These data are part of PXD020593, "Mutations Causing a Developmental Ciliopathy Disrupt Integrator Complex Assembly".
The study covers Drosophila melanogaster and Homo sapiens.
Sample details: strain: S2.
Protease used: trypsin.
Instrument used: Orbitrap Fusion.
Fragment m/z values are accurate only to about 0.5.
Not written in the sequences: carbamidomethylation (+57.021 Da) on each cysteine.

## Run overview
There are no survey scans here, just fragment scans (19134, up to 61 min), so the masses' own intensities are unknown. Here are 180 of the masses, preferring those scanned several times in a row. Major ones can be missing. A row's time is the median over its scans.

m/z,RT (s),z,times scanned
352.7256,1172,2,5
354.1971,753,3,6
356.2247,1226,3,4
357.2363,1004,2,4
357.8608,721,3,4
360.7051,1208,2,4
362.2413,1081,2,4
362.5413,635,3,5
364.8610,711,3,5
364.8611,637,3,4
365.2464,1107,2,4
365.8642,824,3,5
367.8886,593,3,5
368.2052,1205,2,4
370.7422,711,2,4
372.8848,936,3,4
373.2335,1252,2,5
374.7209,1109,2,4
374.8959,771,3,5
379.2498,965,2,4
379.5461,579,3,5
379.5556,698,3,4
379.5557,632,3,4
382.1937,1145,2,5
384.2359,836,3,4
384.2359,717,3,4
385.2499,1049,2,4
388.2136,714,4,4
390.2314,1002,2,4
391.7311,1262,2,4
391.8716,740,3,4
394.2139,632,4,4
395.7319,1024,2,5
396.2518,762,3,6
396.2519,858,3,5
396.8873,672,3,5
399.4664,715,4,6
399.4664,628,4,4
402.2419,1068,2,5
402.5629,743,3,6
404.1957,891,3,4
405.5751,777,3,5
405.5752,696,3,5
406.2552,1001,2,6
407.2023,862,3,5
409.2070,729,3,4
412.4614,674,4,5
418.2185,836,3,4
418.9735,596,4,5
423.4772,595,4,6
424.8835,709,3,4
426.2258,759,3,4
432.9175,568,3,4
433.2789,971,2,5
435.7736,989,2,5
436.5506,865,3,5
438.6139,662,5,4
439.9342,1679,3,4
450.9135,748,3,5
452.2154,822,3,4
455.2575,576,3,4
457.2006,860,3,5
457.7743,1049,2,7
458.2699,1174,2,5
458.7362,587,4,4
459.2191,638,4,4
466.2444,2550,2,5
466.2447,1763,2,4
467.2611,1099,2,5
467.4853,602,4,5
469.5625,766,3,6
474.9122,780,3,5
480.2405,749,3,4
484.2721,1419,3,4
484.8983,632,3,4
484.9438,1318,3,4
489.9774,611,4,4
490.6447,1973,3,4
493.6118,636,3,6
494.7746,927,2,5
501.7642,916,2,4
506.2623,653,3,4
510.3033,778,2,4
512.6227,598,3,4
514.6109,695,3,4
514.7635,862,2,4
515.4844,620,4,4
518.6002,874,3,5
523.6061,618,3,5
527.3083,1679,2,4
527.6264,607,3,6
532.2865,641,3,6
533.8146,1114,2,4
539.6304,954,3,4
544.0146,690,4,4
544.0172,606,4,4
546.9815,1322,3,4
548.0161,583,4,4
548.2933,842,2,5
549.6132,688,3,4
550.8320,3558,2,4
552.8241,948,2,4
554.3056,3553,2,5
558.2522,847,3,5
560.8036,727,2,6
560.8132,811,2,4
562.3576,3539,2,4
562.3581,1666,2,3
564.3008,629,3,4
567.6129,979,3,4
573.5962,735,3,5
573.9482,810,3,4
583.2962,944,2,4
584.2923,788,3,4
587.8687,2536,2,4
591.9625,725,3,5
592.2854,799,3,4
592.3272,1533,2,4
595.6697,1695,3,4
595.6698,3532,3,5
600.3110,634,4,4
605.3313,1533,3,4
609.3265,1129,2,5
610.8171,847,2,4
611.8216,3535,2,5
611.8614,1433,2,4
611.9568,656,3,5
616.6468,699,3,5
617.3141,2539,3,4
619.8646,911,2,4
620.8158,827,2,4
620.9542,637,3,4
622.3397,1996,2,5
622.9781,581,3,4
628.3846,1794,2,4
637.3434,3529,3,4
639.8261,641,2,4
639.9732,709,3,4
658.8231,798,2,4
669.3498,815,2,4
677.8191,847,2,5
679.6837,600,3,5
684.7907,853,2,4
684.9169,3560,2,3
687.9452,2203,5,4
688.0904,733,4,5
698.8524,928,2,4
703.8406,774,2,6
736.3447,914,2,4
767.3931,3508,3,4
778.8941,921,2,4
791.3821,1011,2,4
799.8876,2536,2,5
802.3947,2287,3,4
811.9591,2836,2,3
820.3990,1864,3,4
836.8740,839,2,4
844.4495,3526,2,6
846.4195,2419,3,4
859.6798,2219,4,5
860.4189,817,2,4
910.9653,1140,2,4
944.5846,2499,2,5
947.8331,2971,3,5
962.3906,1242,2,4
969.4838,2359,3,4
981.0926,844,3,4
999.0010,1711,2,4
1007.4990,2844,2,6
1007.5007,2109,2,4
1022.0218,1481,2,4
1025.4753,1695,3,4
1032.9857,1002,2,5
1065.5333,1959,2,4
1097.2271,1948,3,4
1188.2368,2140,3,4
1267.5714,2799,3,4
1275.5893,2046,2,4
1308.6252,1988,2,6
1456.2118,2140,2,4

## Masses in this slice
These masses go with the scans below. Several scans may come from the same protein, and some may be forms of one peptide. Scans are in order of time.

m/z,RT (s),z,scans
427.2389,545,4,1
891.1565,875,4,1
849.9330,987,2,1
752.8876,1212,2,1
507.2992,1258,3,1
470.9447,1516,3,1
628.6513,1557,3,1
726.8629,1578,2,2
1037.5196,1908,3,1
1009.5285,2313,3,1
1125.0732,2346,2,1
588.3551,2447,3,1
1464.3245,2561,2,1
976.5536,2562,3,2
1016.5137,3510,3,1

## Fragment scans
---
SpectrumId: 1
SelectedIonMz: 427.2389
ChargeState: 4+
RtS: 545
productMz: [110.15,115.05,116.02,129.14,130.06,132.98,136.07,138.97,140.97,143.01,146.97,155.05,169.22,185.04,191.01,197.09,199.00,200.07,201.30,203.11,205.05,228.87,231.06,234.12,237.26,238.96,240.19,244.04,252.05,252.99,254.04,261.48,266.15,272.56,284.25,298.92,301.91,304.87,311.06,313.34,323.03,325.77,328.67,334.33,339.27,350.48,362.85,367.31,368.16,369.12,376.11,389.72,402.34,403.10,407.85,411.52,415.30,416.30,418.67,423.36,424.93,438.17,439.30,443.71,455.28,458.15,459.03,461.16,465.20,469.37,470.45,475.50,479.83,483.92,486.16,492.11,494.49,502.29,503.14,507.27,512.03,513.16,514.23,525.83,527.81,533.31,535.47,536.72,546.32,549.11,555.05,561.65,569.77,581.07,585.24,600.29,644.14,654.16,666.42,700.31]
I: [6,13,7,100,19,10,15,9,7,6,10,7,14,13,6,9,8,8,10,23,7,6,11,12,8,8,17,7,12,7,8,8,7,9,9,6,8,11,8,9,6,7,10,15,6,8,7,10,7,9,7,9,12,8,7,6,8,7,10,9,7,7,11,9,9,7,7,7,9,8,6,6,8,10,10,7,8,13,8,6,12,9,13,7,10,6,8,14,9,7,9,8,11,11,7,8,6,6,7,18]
Rank 1: KQHTGLKPGVNSGPASK - high, 98%
Protein: Mediator of RNA polymerase II transcription subunit 1 (MED1, Q9VP05)
Fragment assignments: 129.14 -> b2^2 or y1-H2O; 402.34 -> y4; 234.12 -> y2; 581.07 -> b11^2; 146.97 -> y1; 546.32 -> y6; 110.15 -> imm H

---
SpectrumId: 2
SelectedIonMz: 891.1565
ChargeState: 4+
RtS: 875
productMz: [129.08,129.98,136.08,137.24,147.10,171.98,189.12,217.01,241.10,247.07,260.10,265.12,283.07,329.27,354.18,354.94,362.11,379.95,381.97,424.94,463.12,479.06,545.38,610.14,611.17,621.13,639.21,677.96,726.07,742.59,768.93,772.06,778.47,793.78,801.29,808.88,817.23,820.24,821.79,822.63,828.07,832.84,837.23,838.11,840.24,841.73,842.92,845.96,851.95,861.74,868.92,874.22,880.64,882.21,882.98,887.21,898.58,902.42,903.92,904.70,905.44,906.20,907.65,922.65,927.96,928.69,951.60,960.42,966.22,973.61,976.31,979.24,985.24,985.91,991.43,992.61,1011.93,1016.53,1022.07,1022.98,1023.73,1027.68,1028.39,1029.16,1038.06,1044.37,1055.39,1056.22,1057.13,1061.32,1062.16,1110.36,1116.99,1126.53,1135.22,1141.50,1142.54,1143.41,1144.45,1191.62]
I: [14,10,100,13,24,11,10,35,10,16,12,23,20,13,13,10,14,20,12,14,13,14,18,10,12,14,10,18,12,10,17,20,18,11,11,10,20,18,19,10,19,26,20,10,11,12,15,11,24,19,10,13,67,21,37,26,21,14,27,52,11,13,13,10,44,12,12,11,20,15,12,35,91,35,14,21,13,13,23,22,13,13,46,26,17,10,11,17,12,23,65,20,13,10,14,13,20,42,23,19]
Rank 1: TDYTEGNAASATNTNTHETCNKYDKNDTAIIK - high, 99%
Protein: Craniofacial development protein 1 (Yeti, Q8SXI2)
Fragment assignments: 136.08 -> imm Y; 985.24 -> y27^3; 880.64 -> y23^3; 927.96 -> y25^3; 217.01 -> b2; 147.10 -> y1; 379.95 -> b3; 1191.62 -> b22^2; 545.38 -> y5; 902.42 -> y8; 362.11 -> b3-H2O; 129.08 -> y1-H2O; 463.12 -> b4-H2O; 260.10 -> y2; 610.14 -> b5; 189.12 -> a2

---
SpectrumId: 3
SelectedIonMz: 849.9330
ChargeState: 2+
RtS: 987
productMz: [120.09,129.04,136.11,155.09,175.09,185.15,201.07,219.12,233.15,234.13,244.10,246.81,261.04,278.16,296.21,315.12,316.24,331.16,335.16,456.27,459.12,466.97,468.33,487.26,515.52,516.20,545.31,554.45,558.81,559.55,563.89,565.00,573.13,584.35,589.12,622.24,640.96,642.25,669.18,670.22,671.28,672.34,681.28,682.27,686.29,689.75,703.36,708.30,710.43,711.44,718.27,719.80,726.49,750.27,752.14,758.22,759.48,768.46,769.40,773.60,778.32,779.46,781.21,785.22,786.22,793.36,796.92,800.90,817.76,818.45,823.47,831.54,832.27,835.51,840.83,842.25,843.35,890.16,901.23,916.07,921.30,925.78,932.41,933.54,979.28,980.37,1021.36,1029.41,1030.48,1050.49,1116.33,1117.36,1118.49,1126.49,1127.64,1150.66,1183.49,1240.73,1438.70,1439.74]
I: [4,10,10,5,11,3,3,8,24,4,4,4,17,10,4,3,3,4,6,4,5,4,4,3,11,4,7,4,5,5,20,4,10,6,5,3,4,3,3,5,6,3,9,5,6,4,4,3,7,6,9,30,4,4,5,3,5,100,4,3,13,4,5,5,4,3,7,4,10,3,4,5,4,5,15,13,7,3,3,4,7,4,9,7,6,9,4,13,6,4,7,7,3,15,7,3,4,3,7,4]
Rank 1: YPPTGGPPPGPPPPSQR - high, 99%
Protein: SD04973p (anon-WO0118547.91, Q960E4)
Fragment assignments: 768.46 -> y16^2; 719.80 -> y15^2; 233.15 -> a2; 563.89 -> y11^2; 261.04 -> b2; 840.83 -> prec-H2O^2; 1126.49 -> y11; 1029.41 -> y10; 778.32 -> y7; 175.09 -> y1; 515.52 -> y10^2; 573.13 -> b6; 681.28 -> y6; 932.41 -> y9; 1438.70 -> y15; 1127.64 -> y11 isotope; 921.30 -> b10; 584.35 -> y5; 1030.48 -> y10 isotope; 671.28 -> y14^2; 670.22 -> b7; 459.12 -> b4; 1439.74 -> y15 isotope; 1183.49 -> y12; 516.20 -> b5; 779.46 -> y7 isotope; 487.26 -> y4; 642.25 -> a7

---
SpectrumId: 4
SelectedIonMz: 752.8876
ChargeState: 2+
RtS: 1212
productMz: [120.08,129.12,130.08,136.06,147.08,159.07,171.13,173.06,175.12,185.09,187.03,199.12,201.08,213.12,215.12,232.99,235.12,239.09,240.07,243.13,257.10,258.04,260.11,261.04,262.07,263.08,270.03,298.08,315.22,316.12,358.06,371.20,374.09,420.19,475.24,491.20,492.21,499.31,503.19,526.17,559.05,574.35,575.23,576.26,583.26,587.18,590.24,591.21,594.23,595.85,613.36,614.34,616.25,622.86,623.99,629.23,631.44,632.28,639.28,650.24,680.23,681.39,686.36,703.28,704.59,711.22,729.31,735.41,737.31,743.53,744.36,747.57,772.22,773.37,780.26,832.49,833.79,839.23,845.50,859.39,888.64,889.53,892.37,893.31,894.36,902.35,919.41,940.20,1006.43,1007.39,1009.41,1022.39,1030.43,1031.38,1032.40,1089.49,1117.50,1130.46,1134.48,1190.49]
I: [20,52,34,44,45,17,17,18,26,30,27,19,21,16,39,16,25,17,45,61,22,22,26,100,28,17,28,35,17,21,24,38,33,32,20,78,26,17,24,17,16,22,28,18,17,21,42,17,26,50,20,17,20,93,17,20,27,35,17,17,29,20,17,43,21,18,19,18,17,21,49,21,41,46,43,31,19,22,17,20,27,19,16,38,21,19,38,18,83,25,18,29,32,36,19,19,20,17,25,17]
Rank 1: IEQQSSELVACLK - high, 99%
Protein: Mediator of RNA polymerase II transcription subunit 1 (MED1, Q9VP05)
Fragment assignments: 1006.43 -> y9; 491.20 -> y4; 243.13 -> b2; 129.12 -> y1-H2O; 147.08 -> y1; 703.28 -> y6; 590.24 -> y5; 215.12 -> a2; 919.41 -> y8; 371.20 -> b3; 632.28 -> y11^2; 420.19 -> y3; 832.49 -> y7; 260.11 -> y2; 492.21 -> y4 isotope; 1007.39 -> y9 isotope; 1134.48 -> y10; 1117.50 -> y10-NH3; 902.35 -> y8-NH3; 591.21 -> y5 isotope; 499.31 -> b4; 686.36 -> y6-NH3

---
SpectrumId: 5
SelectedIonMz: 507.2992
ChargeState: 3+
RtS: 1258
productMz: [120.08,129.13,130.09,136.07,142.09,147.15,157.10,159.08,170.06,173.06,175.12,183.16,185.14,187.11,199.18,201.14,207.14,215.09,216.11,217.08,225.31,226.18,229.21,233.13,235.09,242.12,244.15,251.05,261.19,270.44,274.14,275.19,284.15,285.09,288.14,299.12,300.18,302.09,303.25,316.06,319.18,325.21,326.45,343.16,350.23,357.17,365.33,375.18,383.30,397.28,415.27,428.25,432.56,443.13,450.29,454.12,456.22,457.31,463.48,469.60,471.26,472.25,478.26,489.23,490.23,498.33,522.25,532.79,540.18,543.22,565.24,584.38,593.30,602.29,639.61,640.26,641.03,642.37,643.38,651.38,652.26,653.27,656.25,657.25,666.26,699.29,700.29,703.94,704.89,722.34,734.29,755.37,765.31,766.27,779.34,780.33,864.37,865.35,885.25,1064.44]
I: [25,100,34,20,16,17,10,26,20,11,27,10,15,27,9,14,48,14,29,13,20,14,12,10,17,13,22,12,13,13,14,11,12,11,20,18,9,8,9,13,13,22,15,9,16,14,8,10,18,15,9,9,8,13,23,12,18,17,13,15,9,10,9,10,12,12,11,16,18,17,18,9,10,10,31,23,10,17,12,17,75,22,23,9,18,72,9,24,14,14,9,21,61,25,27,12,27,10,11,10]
Rank 1: IKDVSLVLSDFKR - high, 99%
Protein: LD11307p (Dmel\CG8545, A1Z909)
Fragment assignments: 652.26 -> y5; 765.31 -> y6; 639.61 -> y11^2; 175.12 -> y1; 864.37 -> y7; 766.27 -> y6 isotope; 120.08 -> imm F; 703.94 -> y12^2; 450.29 -> y3; 656.25 -> b6; 653.27 -> y5 isotope; 755.37 -> b7; 456.22 -> b4; 565.24 -> y4; 383.30 -> y6^2; 543.22 -> b5; 532.79 -> y9^2; 357.17 -> b3; 242.12 -> b2; 489.23 -> y8^2; 865.35 -> y7 isotope; 1064.44 -> y9; 478.26 -> b9^2; 303.25 -> y2; 657.25 -> b6 isotope

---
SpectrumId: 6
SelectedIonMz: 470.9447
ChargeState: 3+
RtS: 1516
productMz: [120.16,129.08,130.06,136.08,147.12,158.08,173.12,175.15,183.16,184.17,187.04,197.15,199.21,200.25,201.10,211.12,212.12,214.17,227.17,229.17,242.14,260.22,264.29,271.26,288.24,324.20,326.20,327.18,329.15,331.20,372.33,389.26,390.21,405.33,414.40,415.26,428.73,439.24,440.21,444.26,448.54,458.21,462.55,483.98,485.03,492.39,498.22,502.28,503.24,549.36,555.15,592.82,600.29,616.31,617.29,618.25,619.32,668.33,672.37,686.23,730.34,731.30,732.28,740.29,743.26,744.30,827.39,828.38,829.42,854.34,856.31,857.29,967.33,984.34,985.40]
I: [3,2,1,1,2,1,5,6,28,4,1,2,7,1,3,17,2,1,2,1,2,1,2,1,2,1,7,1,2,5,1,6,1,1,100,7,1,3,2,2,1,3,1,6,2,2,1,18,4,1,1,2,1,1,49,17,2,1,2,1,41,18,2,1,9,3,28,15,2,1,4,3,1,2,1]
Rank 1: KLDTPLADILPSK - fairly high, 90%
Protein: Transcription initiation factor TFIID subunit 1 (Taf1, P51123)
Fragment assignments: 743.26 -> y7; 331.20 -> y3; 856.31 -> y8; 744.30 -> y7 isotope; 857.29 -> y8 isotope; 458.21 -> b4; 129.08 -> y1-H2O

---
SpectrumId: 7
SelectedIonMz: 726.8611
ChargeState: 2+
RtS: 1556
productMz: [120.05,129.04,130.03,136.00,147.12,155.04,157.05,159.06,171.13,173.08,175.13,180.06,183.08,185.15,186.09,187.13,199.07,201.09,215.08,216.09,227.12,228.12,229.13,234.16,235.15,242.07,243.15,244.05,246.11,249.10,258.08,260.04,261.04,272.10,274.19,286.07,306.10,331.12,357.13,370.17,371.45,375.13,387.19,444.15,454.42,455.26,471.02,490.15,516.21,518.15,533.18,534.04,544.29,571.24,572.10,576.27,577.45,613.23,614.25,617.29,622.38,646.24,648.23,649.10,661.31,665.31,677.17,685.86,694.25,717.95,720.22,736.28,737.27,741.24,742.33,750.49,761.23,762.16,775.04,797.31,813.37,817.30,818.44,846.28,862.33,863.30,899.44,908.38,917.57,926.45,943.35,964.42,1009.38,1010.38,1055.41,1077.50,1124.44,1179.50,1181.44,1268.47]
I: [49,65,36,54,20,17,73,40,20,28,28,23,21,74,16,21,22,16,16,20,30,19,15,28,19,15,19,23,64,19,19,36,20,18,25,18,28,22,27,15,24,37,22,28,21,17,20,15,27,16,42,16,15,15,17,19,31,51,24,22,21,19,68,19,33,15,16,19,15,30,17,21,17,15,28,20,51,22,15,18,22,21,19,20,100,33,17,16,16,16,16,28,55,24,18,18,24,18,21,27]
Rank 1: LASGDFTIDQVMR - high, 99%
Protein: Mediator of RNA polymerase II transcription subunit 1 (MED1, Q9VP05)
Fragment assignments: 862.33 -> y7; 185.15 -> b2; 157.05 -> a2; 648.23 -> y5; 1009.38 -> y8; 761.23 -> y6; 120.05 -> imm F; 533.18 -> y4; 863.30 -> y7 isotope; 717.95 -> prec-H2O^2; 175.13 -> y1; 444.15 -> b5; 306.10 -> y2; 1268.47 -> y11; 516.21 -> y4-NH3; 1124.44 -> y9; 1010.38 -> y8 isotope; 244.05 -> a3; 762.16 -> y6 isotope; 1181.44 -> y10; 649.10 -> y5 isotope; 272.10 -> b3; 534.04 -> y4 isotope

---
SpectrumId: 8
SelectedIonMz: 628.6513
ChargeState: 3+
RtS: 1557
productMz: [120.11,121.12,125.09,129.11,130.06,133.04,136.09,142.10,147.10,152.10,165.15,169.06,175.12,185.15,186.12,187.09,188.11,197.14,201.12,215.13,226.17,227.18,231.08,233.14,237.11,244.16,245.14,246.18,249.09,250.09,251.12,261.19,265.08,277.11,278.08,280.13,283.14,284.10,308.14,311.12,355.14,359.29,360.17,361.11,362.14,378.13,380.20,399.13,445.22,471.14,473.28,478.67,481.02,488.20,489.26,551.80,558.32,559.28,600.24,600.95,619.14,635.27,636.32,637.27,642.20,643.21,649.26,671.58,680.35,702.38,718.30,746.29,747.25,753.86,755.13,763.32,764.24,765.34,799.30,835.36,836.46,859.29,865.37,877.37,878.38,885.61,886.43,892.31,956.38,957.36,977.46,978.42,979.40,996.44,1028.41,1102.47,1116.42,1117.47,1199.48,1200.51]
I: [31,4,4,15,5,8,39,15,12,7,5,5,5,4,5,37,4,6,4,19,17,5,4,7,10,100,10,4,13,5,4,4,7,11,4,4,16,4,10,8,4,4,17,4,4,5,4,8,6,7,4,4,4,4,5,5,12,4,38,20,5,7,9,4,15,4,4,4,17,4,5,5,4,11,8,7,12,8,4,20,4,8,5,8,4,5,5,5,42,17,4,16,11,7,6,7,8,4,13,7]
Rank 1: LTYFCPPLHLPEGDPK - high, 99%
Protein: Mediator of RNA polymerase II transcription subunit 1 (MED1, Q9VP05)
Fragment assignments: 244.16 -> y2; 136.09 -> imm Y; 600.24 -> y11^2; 187.09 -> a2; 120.11 -> imm F; 835.36 -> y14^2; 215.13 -> b2; 680.35 -> y12^2; 360.17 -> b3-H2O; 226.17 -> y2-H2O; 129.11 -> y1-H2O; 642.20 -> y6; 1199.48 -> y11; 147.10 -> y1; 764.24 -> b6-H2O; 753.86 -> y13^2; 399.13 -> y4-NH3; 763.32 -> b13^2; 1200.51 -> y11 isotope; 197.14 -> b2-H2O; 551.80 -> y10^2; 643.21 -> y6 isotope; 359.29 -> y3; 361.11 -> b3-H2O isotope

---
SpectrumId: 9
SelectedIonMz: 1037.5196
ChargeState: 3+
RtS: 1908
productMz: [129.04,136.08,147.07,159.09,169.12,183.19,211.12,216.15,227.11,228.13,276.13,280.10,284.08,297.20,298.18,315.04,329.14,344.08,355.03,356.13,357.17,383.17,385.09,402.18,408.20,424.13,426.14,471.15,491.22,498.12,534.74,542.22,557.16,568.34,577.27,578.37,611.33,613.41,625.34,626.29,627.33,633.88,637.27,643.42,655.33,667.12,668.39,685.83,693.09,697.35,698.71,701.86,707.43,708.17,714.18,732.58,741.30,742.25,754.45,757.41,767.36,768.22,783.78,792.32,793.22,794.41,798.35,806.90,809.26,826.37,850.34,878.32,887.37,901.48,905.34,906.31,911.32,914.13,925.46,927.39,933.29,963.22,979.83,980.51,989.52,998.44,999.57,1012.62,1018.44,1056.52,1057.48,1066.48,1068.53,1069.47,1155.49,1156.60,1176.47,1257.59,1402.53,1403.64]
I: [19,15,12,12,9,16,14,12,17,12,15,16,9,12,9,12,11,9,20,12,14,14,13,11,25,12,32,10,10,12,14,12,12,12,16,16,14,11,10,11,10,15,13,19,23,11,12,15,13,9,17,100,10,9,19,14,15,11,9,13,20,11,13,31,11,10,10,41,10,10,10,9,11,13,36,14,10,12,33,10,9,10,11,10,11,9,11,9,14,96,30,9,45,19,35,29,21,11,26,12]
Rank 1: TSSASGSSSTSSSATAGVASGGGISPASVAAAVAALK - fairly high, 90%
Protein: Mediator of RNA polymerase II transcription subunit 1 (MED1, Q9VP05)
Fragment assignments: 1068.53 -> y12; 1155.49 -> y13; 1156.60 -> y13 isotope; 643.42 -> y7; 1069.47 -> y12 isotope; 714.18 -> y8; 276.13 -> b3; 757.41 -> b18^2; 385.09 -> y4-NH3; 147.07 -> y1; 402.18 -> y4; 491.22 -> b6; 697.35 -> y8-NH3

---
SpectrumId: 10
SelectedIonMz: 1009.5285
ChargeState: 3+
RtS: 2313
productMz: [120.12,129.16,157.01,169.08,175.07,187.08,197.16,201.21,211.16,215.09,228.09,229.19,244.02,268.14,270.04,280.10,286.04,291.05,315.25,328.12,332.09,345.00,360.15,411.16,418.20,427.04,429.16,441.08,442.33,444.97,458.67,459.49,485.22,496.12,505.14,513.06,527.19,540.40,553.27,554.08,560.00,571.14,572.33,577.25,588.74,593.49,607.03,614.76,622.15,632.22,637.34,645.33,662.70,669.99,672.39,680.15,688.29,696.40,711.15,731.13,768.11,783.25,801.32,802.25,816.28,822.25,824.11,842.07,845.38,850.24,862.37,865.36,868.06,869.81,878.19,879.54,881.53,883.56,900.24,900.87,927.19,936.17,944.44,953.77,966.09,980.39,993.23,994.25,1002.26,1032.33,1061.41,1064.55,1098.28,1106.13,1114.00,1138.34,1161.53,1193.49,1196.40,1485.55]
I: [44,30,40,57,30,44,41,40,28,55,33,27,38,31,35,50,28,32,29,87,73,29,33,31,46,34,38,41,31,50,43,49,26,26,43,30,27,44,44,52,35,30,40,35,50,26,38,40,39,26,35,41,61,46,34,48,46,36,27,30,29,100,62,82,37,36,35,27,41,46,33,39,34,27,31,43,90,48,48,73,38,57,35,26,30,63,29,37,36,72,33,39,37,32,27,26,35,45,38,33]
Rank 1: AIFLWDVNTLTALTASNNTVTTSSLTGSK - fairly high, 90%
Protein: WD repeat-containing protein 48 homolog (Uaf1, Q1LZ08)
Fragment assignments: 881.53 -> y9; 332.09 -> b3; 980.39 -> y10; 120.12 -> imm F; 505.14 -> y5; 845.38 -> b7; 157.01 -> a2; 816.28 -> b15^2; 291.05 -> y3

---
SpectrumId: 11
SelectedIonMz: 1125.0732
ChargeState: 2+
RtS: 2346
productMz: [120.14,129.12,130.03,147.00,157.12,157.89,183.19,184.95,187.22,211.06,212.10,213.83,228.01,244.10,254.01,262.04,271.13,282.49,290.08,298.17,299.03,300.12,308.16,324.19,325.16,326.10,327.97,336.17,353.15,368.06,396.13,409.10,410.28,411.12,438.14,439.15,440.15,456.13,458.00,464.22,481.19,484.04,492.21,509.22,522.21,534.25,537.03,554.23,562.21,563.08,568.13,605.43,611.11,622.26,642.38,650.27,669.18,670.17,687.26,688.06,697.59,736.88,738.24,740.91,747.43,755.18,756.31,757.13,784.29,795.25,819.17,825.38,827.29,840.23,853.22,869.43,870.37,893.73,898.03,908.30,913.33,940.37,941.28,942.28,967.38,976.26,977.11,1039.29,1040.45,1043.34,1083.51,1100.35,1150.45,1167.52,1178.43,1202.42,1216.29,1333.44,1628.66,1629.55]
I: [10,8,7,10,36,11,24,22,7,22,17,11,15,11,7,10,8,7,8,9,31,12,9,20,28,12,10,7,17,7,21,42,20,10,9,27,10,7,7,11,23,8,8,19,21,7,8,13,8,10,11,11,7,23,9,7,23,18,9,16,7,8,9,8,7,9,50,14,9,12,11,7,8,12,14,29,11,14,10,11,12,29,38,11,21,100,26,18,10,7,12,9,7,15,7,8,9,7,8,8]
Rank 1: AINPLLDDDDQVALSFIFDK - high, 99%
Protein: Transcription initiation factor TFIID subunit 1 (Taf1, P51123)
Fragment assignments: 976.26 -> y17^2; 756.31 -> y6; 409.10 -> y3; 157.12 -> a2; 299.03 -> b3; 869.43 -> y7; 940.37 -> y8; 481.19 -> a5; 622.26 -> b6; 669.18 -> y5; 184.95 -> b2; 522.21 -> y4; 396.13 -> b4; 967.38 -> b9; 509.22 -> b5; 1167.52 -> y10; 757.13 -> y6 isotope; 870.37 -> y7 isotope; 147.00 -> y1; 262.04 -> y2; 738.24 -> y6-H2O; 492.21 -> b5-NH3; 271.13 -> a3; 368.06 -> a4; 1150.45 -> y10-NH3

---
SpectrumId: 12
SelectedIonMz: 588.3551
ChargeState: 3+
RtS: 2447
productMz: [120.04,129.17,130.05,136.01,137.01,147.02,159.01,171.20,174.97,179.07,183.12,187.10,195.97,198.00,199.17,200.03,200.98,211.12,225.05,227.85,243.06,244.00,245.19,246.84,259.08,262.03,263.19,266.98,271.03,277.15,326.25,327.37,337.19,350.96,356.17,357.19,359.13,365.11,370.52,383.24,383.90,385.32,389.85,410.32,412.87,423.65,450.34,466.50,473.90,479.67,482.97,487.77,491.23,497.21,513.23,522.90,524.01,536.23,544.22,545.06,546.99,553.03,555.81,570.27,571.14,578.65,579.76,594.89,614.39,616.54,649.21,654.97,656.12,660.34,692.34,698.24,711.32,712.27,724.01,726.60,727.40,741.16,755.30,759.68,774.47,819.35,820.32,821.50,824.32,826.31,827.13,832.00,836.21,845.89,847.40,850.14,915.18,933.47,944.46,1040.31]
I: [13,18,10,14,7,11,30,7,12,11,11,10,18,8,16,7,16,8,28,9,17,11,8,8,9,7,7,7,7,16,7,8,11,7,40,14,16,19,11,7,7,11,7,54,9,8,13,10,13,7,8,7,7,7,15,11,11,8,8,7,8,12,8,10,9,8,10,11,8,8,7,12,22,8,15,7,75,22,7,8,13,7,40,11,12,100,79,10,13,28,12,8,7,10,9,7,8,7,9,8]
Rank 1: no peptide assigned

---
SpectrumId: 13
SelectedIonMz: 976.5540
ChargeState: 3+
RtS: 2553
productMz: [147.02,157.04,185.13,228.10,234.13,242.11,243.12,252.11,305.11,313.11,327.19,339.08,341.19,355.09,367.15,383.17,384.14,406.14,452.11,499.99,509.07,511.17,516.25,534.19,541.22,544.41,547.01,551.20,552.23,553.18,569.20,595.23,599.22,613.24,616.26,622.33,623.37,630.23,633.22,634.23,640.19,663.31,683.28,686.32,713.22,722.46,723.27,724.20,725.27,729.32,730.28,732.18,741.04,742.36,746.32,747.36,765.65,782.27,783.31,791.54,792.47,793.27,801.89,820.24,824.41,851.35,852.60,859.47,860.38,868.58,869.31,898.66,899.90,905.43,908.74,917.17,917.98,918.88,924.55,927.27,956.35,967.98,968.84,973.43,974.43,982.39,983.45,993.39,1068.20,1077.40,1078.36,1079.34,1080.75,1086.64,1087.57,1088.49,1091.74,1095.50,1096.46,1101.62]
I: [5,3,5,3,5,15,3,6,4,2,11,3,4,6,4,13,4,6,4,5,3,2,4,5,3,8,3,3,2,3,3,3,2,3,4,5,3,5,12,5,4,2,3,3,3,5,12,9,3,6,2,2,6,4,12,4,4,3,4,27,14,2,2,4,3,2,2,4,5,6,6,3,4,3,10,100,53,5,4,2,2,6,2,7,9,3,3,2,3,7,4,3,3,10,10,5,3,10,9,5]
Rank 1: ALGLPGLDSVATPPGPPTTVLNLIVQTASK - high, 99%
Protein: Mediator of RNA polymerase II transcription subunit 1 (MED1, Q9VP05)
Fragment assignments: 917.17 -> y18^2; 791.54 -> y15^2; 242.11 -> b3; 746.32 -> y7; 633.22 -> y6; 327.19 -> a4; 1087.57 -> y22-NH3^2 or y22-H2O^2; 1095.50 -> b12; 1086.64 -> y10; 1096.46 -> b12 isotope; 973.43 -> y9; 406.14 -> y4; 355.09 -> b4; 234.13 -> y2; 534.19 -> y5; 185.13 -> b2; 634.23 -> y6 isotope; 622.33 -> b7; 147.02 -> y1; 859.47 -> y8; 747.36 -> y7 isotope; 305.11 -> y3; 452.11 -> b5; 905.43 -> b10-H2O; 824.41 -> b9; 157.04 -> a2

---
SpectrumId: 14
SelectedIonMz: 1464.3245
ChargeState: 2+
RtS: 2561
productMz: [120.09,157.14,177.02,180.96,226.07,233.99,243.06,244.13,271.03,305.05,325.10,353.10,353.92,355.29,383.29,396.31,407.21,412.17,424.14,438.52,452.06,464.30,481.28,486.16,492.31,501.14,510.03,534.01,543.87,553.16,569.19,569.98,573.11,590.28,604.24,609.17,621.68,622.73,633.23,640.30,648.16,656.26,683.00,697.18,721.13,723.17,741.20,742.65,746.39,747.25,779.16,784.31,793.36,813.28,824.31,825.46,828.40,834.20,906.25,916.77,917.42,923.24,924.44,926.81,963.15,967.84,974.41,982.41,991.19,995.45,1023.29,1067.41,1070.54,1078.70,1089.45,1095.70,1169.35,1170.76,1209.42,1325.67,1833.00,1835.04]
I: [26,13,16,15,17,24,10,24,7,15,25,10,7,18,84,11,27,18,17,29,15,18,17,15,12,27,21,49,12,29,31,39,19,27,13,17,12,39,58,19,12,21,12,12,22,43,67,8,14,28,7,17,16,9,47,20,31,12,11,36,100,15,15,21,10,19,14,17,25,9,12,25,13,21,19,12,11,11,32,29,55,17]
The same neutral mass as scan 13, at another charge and at about the same time. Recurring here: scan 13's b5, b9, y2, y3, y5, y6, y7 and y18^2.
Rank 1: ALGLPGLDSVATPPGPPTTVLNLIVQTASK - fairly high, 90%
Protein: Mediator of RNA polymerase II transcription subunit 1 (MED1, Q9VP05)
Fragment assignments: 917.42 -> y18^2; 633.23 -> y6; 1833.00 -> y18; 534.01 -> y5; 824.31 -> b9; 1067.41 -> a12; 233.99 -> y2; 825.46 -> b9 isotope; 355.29 -> b4; 481.28 -> a6; 424.14 -> a5; 452.06 -> b5; 923.24 -> b10; 305.05 -> y3; 746.39 -> y7; 157.14 -> a2; 604.24 -> b7-H2O

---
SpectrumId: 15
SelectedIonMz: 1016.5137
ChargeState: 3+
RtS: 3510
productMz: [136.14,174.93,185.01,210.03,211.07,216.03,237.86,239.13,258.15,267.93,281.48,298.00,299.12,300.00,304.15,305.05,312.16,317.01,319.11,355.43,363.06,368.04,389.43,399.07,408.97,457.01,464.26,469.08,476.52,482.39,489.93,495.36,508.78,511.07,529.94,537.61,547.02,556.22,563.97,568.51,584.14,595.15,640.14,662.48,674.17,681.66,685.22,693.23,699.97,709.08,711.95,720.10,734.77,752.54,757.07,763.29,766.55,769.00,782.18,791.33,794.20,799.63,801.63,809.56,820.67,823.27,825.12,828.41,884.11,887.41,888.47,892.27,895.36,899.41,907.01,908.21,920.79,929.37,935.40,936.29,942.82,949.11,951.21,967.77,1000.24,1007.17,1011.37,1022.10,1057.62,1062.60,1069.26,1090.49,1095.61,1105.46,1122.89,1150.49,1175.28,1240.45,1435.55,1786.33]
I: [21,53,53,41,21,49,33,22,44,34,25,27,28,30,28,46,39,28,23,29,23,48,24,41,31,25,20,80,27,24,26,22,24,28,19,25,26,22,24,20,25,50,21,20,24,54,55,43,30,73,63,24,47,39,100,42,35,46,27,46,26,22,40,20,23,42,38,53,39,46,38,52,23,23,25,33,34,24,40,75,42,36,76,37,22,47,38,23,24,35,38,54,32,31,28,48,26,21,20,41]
Rank 1: not identified

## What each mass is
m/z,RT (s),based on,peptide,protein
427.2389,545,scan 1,KQHTGLKPGVNSGPASK,MED1
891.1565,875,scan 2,TDYTEGNAASATNTNTHETCNKYDKNDTAIIK,Yeti
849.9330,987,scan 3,YPPTGGPPPGPPPPSQR,SD04973p (Q960E4)
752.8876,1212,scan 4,IEQQSSELVACLK,MED1
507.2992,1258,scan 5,IKDVSLVLSDFKR,LD11307p (A1Z909)
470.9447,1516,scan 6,KLDTPLADILPSK,Taf1
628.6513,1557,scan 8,LTYFCPPLHLPEGDPK,MED1
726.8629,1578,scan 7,LASGDFTIDQVMR,MED1
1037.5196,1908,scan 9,TSSASGSSSTSSSATAGVASGGGISPASVAAAVAALK,MED1
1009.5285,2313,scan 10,AIFLWDVNTLTALTASNNTVTTSSLTGSK,Uaf1
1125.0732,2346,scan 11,AINPLLDDDDQVALSFIFDK,Taf1
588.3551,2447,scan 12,unassigned,-
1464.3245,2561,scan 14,ALGLPGLDSVATPPGPPTTVLNLIVQTASK,MED1
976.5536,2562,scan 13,ALGLPGLDSVATPPGPPTTVLNLIVQTASK,MED1
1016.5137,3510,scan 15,unassigned,-

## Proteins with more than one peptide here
- Scans 1, 4, 7, 8, 9, 13 and 14: 6 peptides of Mediator of RNA polymerase II transcription subunit 1 (MED1, Q9VP05). These scans cover residues 144-156, 235-263, 335-364, 972-1008 and 1227-1243 of its 1475 residues.
- Scans 6 and 11: 2 peptides of Transcription initiation factor TFIID subunit 1 (Taf1, P51123). These scans cover residues 213-225 and 1584-1603 of its 2129 residues.